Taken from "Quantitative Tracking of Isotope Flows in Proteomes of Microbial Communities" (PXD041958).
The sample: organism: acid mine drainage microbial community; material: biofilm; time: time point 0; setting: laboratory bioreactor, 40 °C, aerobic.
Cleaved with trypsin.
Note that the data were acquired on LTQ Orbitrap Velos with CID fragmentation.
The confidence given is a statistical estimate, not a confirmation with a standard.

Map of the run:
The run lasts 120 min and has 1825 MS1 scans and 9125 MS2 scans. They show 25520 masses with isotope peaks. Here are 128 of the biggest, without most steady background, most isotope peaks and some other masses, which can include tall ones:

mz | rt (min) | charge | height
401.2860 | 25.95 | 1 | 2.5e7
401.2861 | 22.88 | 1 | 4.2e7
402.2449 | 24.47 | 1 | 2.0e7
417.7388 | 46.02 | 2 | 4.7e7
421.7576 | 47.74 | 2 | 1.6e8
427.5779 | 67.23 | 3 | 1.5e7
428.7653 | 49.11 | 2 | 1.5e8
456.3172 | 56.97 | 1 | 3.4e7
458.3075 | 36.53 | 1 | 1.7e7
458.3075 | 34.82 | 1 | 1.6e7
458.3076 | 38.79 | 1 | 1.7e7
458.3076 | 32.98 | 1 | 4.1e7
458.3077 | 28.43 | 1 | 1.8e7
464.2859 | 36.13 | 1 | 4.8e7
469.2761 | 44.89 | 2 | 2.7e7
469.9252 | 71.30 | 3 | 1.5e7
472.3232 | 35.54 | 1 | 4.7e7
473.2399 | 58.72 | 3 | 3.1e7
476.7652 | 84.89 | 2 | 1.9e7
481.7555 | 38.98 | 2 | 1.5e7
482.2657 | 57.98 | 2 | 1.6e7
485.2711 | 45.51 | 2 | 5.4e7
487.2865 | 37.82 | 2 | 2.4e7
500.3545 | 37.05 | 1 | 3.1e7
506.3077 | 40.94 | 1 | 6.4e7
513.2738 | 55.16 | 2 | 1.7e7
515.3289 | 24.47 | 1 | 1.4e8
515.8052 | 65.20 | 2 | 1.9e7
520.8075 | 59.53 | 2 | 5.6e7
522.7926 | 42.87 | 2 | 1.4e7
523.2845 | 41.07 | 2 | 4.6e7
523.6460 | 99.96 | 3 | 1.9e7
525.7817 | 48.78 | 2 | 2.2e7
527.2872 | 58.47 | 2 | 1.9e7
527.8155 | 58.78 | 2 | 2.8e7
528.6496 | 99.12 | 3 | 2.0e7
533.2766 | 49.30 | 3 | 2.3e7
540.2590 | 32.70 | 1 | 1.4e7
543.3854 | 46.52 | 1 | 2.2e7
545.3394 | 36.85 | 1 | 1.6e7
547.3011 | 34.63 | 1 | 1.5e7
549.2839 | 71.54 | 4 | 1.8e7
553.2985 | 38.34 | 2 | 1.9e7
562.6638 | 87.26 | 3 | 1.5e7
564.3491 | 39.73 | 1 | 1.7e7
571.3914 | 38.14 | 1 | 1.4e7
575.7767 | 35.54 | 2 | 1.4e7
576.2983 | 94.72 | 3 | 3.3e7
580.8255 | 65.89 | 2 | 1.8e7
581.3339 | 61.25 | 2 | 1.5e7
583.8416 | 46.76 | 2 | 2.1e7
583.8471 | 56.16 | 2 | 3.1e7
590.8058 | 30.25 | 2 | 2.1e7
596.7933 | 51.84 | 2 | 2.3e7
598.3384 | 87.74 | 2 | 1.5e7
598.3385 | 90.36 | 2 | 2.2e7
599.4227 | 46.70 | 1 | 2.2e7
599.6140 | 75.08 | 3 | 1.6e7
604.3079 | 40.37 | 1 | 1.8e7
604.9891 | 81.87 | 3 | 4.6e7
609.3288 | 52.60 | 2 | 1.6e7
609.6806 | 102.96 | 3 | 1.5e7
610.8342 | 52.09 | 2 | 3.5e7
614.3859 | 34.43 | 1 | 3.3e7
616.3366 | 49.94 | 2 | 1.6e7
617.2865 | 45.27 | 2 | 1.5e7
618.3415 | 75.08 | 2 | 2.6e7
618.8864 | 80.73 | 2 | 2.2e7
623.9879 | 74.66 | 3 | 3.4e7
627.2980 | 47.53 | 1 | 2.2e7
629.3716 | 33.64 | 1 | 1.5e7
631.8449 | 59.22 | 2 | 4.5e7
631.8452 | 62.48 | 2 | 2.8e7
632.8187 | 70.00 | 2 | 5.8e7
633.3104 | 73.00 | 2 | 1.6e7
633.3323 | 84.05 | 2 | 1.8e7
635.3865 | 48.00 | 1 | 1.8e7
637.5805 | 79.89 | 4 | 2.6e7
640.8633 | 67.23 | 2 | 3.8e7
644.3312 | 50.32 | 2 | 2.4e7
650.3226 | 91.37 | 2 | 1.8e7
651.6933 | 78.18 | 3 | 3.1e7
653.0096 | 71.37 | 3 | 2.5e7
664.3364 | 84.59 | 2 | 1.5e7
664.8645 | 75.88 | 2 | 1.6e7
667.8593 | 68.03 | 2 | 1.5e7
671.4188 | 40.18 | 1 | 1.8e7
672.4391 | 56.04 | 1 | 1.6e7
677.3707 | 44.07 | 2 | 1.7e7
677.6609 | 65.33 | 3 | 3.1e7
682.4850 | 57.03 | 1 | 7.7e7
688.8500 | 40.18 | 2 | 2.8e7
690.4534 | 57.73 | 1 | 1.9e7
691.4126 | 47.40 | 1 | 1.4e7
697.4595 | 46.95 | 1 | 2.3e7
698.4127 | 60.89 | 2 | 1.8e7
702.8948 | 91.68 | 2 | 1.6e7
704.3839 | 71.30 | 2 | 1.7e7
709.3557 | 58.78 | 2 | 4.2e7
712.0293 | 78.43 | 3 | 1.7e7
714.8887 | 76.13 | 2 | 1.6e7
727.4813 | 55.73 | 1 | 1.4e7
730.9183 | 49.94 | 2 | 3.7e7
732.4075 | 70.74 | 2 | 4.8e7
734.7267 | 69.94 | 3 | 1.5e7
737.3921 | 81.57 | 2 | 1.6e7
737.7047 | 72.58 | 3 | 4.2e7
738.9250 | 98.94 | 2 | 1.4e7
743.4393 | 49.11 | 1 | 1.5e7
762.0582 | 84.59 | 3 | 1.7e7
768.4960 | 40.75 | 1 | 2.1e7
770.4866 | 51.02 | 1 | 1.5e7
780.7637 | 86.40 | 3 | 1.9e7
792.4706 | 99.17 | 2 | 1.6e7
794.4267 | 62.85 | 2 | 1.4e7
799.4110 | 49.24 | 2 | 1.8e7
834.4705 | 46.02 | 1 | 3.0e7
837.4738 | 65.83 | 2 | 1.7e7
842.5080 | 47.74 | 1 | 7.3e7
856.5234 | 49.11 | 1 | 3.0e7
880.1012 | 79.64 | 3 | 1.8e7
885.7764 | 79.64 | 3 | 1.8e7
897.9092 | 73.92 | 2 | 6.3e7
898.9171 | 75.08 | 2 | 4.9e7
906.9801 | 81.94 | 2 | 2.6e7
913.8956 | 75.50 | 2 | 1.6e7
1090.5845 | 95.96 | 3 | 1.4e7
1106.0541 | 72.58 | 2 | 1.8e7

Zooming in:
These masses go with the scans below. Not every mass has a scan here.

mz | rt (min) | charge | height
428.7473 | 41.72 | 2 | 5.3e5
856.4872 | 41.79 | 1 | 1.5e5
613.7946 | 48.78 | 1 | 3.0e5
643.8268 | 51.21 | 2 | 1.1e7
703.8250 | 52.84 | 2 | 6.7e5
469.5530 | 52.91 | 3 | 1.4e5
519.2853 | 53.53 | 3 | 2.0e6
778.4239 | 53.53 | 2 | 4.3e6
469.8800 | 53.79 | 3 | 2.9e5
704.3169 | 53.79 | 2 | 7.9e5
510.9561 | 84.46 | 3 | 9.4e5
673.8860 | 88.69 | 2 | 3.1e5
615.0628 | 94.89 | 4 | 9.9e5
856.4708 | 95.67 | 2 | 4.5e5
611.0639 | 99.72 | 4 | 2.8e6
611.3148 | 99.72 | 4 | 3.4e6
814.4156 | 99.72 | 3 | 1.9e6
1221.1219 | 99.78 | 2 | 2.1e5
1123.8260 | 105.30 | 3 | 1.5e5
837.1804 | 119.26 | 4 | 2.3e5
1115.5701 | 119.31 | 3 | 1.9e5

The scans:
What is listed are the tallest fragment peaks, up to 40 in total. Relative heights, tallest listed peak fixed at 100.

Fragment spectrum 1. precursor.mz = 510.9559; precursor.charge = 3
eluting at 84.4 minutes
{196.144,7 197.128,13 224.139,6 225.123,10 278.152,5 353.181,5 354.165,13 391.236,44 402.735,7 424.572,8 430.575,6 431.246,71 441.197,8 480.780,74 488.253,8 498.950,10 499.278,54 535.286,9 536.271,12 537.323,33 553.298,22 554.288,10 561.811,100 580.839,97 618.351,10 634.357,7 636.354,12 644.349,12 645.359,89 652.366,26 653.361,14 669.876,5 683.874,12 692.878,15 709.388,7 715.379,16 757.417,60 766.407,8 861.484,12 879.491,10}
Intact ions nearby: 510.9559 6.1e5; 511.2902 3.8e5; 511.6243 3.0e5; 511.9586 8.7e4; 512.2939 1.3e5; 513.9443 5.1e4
Peptide: QLESLVGGLKDIMK
Probability: 99%
Also possible: n/a
Peak identities:
224.14	b2-H2O
225.12	b2-NH3
278.15	y2
353.18	b3-H2O
354.17	b3-NH3
391.24	y3
402.74	y7 2+
430.58	y12 3+
431.25	y8 2+
441.20	b4-NH3
480.78	y9 2+
488.25	y4-H2O
537.32	y10 2+
553.30	b5-H2O
561.81	b11-H2O 2+
580.84	y11 2+
618.35	b12-H2O 2+
634.36	y5
636.35	y12-H2O 2+
645.36	y12 2+
652.37	b6-H2O
683.87	b13-H2O 2+
692.88	b13 2+
709.39	b7-H2O
766.41	b8-H2O
861.48	y8
879.49	b9-H2O

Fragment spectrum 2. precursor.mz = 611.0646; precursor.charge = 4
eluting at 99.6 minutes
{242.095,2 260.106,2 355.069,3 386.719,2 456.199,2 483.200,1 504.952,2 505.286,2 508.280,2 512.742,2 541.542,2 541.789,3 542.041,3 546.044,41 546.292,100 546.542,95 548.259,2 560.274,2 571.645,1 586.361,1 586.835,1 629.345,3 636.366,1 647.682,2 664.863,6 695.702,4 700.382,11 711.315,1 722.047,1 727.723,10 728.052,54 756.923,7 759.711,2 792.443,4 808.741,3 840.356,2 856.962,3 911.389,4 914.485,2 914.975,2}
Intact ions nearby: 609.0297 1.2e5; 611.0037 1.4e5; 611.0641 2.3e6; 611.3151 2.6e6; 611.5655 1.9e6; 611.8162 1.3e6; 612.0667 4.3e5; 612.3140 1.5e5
Peptide: QMPGSLDQ(+0.98)ALAALEKDHDFLLK
Probability: 98%
Also possible: n/a
Peak identities:
242.10	b2-H2O
260.11	b2
386.72	y6 2+
483.20	b5-H2O
504.95	y13 3+
505.29	y13 3+ iso1
508.28	y8 2+
546.29	y20 4+
546.54	y20 4+ iso1
571.65	y15 3+
629.35	y10 2+
647.68	y17 3+
664.86	y11 2+
695.70	y19 3+
700.38	y12 2+
711.32	b7-H2O
728.05	y20 3+
756.92	y13 2+
792.44	y14 2+
840.36	b8-H2O
856.96	y15 2+
911.39	b9-H2O
914.49	y16 2+

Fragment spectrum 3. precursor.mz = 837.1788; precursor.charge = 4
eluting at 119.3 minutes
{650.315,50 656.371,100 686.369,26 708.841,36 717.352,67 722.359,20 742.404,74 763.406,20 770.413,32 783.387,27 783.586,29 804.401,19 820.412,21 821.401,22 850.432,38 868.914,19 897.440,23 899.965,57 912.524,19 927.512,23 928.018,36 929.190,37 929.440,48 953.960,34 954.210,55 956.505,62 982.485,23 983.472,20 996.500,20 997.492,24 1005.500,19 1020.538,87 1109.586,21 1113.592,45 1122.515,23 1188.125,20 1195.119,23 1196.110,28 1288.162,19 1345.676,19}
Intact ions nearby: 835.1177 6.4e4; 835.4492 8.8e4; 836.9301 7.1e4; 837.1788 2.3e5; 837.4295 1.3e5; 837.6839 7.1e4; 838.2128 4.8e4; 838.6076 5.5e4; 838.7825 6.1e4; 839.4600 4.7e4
Peptide: IPEDLWLEIVQGYEILGKEYGENPDVAVR isolated at M+1
Probability: 85%
Also possible: n/a
Peak identities:
656.37	y6
708.84	y13-NH3 2+
717.35	y13 2+
770.41	y7
996.50	b8
1109.59	b9
1113.59	b19 2+
1195.12	b20 2+

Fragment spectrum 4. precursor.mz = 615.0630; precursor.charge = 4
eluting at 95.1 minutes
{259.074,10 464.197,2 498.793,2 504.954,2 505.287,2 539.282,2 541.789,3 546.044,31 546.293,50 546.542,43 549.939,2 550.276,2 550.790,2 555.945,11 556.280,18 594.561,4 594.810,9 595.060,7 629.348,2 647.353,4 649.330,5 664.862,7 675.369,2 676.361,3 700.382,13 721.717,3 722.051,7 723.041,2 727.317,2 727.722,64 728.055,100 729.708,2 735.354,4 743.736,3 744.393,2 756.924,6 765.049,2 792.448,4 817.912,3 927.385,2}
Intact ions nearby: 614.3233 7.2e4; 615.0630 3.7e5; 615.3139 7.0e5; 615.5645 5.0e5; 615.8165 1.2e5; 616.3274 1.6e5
Compared with scan 2, the neutral mass is about 15.99 Da heavier. The peaks in common include scan 2's y10 2+, y11 2+, y12 2+, y13 2+, y13 3+, y14 2+, y20 3+ and y20 4+.
Peptide: QM(+15.99)PGSLDQ(+0.98)ALAALEKDHDFLLK
Probability: 55%
Also possible: Q(+0.98)M(+15.99)PGSLDQALAALEKDHDFLLK (25%)
Peak identities (first sequence):
259.07	b2-NH3
504.95	y13 3+
505.29	y13 3+ iso1
546.29	y20 4+
546.54	y20 4+ iso1
629.35	y10 2+
664.86	y11 2+
700.38	y12 2+
727.32	b7-H2O
728.06	y20 3+
756.92	y13 2+
792.45	y14 2+
927.39	b9-H2O

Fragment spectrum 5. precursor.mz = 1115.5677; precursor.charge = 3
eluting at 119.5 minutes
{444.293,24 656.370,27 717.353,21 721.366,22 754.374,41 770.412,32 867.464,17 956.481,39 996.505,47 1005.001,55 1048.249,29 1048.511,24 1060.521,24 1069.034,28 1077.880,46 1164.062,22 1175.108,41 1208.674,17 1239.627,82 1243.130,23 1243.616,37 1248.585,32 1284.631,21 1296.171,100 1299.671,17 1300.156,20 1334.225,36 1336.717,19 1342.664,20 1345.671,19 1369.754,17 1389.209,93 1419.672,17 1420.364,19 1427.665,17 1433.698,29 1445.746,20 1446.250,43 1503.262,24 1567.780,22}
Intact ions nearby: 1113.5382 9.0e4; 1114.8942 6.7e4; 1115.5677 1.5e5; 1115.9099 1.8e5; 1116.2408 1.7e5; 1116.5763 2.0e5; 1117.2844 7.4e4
Peptide: IPEDLWLEIVQGYEILGKEYGENPDVAVR
Probability: 99%
Also possible: n/a
Peak identities:
444.29	y4
656.37	y6
717.35	y13 2+
754.37	b6
770.41	y7
867.46	b7
956.48	y9
996.51	b8
1005.00	y18 2+
1060.52	y19-NH3 2+
1069.03	y19 2+
1077.88	y28 3+
1175.11	y21 2+
1239.63	y22 2+
1248.59	y11
1296.17	y23 2+
1336.72	b11
1389.21	y24 2+
1433.70	y13
1445.75	y25 2+
1446.25	y25 2+ iso1
1503.26	y26 2+
1567.78	y27 2+

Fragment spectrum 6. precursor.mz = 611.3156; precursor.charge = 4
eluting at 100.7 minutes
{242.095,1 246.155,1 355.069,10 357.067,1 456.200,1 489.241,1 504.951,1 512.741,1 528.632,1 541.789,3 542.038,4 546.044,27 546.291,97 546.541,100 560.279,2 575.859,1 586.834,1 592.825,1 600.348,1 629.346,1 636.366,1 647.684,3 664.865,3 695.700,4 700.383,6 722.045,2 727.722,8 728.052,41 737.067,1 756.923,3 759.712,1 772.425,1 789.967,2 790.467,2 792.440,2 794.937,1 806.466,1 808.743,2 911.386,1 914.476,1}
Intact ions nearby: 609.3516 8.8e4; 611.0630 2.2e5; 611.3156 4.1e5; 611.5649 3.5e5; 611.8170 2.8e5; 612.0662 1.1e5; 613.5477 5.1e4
Peptide: QMPGSLDQ(+0.98)ALAALEKDHDFLLK isolated at M+1
Probability: 85%
Also possible: n/a
Peak identities:
242.10	b2-H2O
504.95	y13 3+
528.63	y14 3+
546.29	y20 4+
546.54	y20 4+ iso1
629.35	y10 2+
647.68	y17 3+
664.87	y11 2+
695.70	y19 3+
700.38	y12 2+
728.05	y20 3+
756.92	y13 2+
792.44	y14 2+
911.39	b9-H2O
914.48	y16 2+

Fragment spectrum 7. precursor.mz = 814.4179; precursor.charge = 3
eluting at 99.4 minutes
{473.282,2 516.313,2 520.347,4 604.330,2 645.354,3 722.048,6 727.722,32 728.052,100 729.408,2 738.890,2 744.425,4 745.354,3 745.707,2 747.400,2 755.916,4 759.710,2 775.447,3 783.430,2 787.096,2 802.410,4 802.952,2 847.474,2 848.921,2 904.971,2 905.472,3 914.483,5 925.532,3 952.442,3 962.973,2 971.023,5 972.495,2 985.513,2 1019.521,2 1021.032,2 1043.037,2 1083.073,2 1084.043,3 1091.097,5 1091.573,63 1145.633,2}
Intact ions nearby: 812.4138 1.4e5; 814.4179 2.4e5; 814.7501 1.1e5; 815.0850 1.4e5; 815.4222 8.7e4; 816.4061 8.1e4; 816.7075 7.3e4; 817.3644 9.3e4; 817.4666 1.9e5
Peptide: QMPGSLDQ(+0.98)ALAALEKDHDFLLK
Probability: 40%
Also possible: n/a
Peak identities:
520.35	y4
728.05	y20 3+
783.43	y14-H2O 2+
905.47	y16-H2O 2+
914.48	y16 2+
952.44	b18-H2O 2+
971.02	y17 2+
1043.04	y19 2+
1083.07	y20-NH3 2+
1091.57	y20 2+

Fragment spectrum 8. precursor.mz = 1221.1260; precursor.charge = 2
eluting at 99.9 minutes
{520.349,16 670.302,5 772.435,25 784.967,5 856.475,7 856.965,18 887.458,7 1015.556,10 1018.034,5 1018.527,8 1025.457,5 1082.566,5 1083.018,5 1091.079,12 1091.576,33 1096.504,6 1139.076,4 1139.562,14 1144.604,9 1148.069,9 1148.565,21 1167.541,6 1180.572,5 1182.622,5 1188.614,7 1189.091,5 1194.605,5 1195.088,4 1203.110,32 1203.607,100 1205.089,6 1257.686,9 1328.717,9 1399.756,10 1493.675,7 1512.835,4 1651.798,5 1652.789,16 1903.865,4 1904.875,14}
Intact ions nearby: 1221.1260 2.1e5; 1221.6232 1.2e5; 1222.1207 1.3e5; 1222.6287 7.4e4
Peptide: QMPGSLDQ(+0.98)ALAALEKDHDFLLK
Probability: 85%
Also possible: n/a
Peak identities:
520.35	y4
772.44	y6
856.97	y15 2+
887.46	y7
1015.56	y8
1025.46	b10-NH3
1082.57	y20-H2O 2+
1083.02	b20-NH3 2+
1091.58	y20 2+
1096.50	b11-NH3
1139.08	b21-H2O 2+
1139.56	b21-NH3 2+
1144.60	y9
1148.07	b21 2+
1148.57	y21-NH3 2+
1167.54	b12-NH3
1257.69	y10
1328.72	y11
1399.76	y12
1512.84	y13
1651.80	b16-H2O
1652.79	b16-NH3
1903.87	b18-H2O
1904.88	b18-NH3

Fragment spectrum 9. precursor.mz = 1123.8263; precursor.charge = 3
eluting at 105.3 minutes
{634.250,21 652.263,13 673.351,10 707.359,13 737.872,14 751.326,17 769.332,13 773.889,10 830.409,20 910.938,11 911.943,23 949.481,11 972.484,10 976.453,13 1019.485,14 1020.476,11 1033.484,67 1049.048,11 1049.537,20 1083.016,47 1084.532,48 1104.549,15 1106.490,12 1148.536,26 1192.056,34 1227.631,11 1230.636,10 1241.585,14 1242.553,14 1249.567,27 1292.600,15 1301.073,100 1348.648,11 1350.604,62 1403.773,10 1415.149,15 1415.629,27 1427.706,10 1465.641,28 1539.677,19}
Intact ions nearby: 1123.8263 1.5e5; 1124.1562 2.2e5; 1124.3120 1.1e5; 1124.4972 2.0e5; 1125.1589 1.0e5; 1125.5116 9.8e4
Peptide: EYFTEVCDSMVNEYNAQ(+0.98)DMRGDILAGLER
Probability: 85%
Also possible: EYFTEVCDSMVNEYN(+0.98)AQDMRGDILAGLER (5%)
Peak identities (first sequence):
652.26	b5-H2O
673.35	y12 2+
737.87	y13 2+
751.33	b6-H2O
769.33	b6
830.41	y15 2+
911.94	y16 2+
976.45	y17 2+
1033.48	y18 2+
1083.02	y19 2+
1148.54	y20 2+
1192.06	y21 2+
1249.57	y22 2+
1301.07	y23 2+
1350.60	y24 2+
1465.64	y26 2+

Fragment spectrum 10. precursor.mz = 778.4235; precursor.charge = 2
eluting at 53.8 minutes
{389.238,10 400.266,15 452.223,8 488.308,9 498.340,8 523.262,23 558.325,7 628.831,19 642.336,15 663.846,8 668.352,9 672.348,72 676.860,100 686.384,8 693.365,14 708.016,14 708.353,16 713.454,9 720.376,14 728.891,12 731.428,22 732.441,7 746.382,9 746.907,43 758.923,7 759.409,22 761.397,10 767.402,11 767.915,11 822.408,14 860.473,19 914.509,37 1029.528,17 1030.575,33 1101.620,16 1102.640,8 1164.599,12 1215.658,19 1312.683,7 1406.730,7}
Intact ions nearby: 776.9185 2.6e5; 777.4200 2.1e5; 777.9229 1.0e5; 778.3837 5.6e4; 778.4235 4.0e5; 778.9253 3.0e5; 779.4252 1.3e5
Peptide: VLSGGLDSNALQ(+0.98)RPK
Probability: 85%
Also possible: VLSGGLDSN(+0.98)ALQRPK (15%)
Peak identities (first sequence):
400.27	y3
628.83	y12 2+
672.35	y13 2+
720.38	y14-NH3 2+
728.89	y14 2+
914.51	y8
1029.53	y9
1312.68	b13

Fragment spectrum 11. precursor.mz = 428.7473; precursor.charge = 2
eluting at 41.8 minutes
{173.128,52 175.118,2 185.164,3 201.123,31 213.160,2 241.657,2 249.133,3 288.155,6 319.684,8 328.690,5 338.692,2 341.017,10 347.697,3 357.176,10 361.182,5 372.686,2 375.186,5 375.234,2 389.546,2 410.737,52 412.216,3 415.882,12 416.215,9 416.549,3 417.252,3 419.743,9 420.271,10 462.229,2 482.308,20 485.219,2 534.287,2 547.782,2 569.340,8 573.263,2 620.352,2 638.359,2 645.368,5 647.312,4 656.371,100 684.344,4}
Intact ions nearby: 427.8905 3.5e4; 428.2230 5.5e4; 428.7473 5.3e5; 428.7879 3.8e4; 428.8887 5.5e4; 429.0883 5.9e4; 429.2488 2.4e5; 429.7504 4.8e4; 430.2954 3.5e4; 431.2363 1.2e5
Peptide: SISSPPLR
Probability: 90%
Also possible: n/a
Peak identities:
173.13	a2
175.12	y1
201.12	b2
241.66	y4 2+
288.16	b3
319.68	y6-H2O 2+
328.69	y6 2+
357.18	b4-H2O
375.19	b4
419.74	p-H2O 2+
482.31	y4
569.34	y5
638.36	y6-H2O
656.37	y6

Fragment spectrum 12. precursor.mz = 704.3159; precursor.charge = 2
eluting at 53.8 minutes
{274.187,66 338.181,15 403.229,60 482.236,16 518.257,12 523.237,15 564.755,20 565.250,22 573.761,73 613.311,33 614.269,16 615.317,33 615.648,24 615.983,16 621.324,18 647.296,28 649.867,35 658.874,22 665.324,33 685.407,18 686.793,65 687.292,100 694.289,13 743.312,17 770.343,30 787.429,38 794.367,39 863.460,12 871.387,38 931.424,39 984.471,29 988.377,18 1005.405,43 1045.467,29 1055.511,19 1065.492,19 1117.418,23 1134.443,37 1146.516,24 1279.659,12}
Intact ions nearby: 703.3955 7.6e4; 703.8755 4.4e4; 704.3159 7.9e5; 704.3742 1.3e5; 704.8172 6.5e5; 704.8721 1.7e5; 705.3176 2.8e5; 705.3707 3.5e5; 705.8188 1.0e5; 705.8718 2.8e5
Peptide: NFTNHQ(+0.98)FDQ(+0.98)VR
Probability: 99%
Also possible: n/a
Peak identities:
274.19	y2
403.23	y3
518.26	y4
523.24	y8 2+
564.76	y9-H2O 2+
565.25	y9-NH3 2+
573.76	y9 2+
614.27	b5
647.30	y10 2+
665.32	y5
743.31	b6
794.37	y6
931.42	y7
988.38	b8-NH3
1005.41	b8
1045.47	y8
1117.42	b9-NH3
1134.44	b9
1146.52	y9

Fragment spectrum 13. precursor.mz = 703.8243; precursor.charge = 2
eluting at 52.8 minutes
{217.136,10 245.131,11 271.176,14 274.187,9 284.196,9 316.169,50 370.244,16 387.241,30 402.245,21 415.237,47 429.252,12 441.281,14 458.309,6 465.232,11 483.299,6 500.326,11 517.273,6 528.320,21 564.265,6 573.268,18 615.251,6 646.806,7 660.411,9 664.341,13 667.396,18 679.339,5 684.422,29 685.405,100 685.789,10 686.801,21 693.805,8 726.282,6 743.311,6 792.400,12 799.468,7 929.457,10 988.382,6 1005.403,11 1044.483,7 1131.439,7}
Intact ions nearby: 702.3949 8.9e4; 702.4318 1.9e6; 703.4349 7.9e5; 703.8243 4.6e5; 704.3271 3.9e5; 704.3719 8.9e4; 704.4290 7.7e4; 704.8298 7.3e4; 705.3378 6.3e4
Compared with scan 12, the neutral mass is about 0.98 Da lighter. Shared peaks include scan 12's b6, b8 and y2. Shifted by that mass, divided by the ion's charge: scan 12's y3 to 402.25, y4 to 517.27, y5 to 664.34, y8 to 1044.48, y9 2+ to 573.27.
Peptide: NFTN(+0.98)HQFDQVR
Probability: 99%
Also possible: n/a
Peak identities:
274.19	y2
402.25	y3
465.23	y7 2+
517.27	y4
564.27	y9-H2O 2+
573.27	y9 2+
615.25	b5
646.81	y10 2+
664.34	y5
726.28	b6-NH3
743.31	b6
792.40	y6
929.46	y7
988.38	b8-NH3
1005.40	b8
1044.48	y8

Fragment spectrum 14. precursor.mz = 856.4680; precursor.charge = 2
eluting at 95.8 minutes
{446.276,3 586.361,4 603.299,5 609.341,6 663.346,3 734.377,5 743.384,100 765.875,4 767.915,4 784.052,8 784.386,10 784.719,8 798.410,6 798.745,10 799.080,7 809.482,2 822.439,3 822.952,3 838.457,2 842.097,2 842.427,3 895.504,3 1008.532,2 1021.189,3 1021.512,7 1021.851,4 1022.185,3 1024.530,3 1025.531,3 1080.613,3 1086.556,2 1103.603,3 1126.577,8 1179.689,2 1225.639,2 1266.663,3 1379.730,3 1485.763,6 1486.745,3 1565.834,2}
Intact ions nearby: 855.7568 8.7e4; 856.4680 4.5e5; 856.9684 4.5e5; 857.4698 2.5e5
Peptide: ILPYVTDTSLYLWK
Probability: 99%
Also possible: n/a
Peak identities:
446.28	y3
586.36	b5
609.34	y4
734.38	y12-H2O 2+
743.38	y12 2+
1025.53	y8
1103.60	b10
1126.58	y9
1225.64	y10
1266.66	b11
1485.76	y12
1565.83	b13

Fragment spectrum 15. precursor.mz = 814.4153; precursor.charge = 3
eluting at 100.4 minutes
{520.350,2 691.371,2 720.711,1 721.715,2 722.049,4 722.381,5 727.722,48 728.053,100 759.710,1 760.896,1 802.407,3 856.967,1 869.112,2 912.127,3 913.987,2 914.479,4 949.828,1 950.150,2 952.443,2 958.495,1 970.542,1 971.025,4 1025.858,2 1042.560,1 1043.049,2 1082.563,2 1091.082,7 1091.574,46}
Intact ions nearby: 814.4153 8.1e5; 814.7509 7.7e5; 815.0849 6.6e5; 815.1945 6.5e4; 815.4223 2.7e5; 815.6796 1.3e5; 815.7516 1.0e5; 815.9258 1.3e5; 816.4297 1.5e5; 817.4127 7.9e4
Same neutral mass as scan 2, in a different charge state. Recurring here: that scan's y15 2+, y16 2+ and y20 3+.
Peptide: QMPGSLDQ(+0.98)ALAALEKDHDFLLK
Probability: 75%
Also possible: n/a
Peak identities:
520.35	y4
728.05	y20 3+
856.97	y15 2+
914.48	y16 2+
952.44	b18-H2O 2+
971.03	y17 2+
1043.05	y19 2+
1082.56	y20-H2O 2+
1091.57	y20 2+

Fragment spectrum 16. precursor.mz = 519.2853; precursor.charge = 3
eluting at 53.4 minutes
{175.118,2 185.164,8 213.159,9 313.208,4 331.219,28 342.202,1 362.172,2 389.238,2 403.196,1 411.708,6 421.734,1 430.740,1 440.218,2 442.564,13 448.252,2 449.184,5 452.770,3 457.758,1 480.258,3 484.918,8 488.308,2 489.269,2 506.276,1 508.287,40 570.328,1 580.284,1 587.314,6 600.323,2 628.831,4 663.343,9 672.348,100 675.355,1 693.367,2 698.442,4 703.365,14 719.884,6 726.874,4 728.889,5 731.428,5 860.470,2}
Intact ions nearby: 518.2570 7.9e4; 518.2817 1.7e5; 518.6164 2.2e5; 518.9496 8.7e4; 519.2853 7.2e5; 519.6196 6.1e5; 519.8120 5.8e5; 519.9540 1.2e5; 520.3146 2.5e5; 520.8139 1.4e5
The same neutral mass as scan 10, at another charge and at about the same time. Shared peaks include that scan's y12 2+, y13 2+ and y14 2+.
Peptide: VLSGGLDSNALQ(+0.98)RPK
Probability: 55%
Also possible: VLSGGLDSN(+0.98)ALQRPK (20%)
Peak identities (first sequence):
185.16	a2
213.16	b2
457.76	y8 2+
600.32	y11 2+
628.83	y12 2+
663.34	y13-H2O 2+
672.35	y13 2+
719.88	y14-H2O 2+
728.89	y14 2+

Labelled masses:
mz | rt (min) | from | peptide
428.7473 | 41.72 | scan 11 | SISSPPLR
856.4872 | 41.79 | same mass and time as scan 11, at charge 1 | SISSPPLR
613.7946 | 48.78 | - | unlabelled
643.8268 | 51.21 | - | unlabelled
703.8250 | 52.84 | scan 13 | NFTN(+0.98)HQFDQVR
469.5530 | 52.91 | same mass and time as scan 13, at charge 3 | NFTN(+0.98)HQFDQVR
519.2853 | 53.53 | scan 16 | VLSGGLDSNALQ(+0.98)RPK (uncertain)
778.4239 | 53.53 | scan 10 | VLSGGLDSNALQ(+0.98)RPK (site uncertain)
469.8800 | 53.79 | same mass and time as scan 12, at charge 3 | NFTNHQ(+0.98)FDQ(+0.98)VR
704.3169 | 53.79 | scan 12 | NFTNHQ(+0.98)FDQ(+0.98)VR
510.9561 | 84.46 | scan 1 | QLESLVGGLKDIMK
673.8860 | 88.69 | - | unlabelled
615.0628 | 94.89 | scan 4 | QM(+15.99)PGSLDQ(+0.98)ALAALEKDHDFLLK (uncertain)
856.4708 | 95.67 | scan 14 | ILPYVTDTSLYLWK
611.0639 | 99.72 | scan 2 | QMPGSLDQ(+0.98)ALAALEKDHDFLLK
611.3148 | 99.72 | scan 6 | QMPGSLDQ(+0.98)ALAALEKDHDFLLK isolated at M+1
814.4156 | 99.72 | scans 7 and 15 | QMPGSLDQ(+0.98)ALAALEKDHDFLLK (uncertain)
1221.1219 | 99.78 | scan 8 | QMPGSLDQ(+0.98)ALAALEKDHDFLLK
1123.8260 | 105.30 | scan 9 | EYFTEVCDSMVNEYNAQ(+0.98)DMRGDILAGLER (site uncertain)
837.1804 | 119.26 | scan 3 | IPEDLWLEIVQGYEILGKEYGENPDVAVR isolated at M+1
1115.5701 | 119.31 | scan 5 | IPEDLWLEIVQGYEILGKEYGENPDVAVR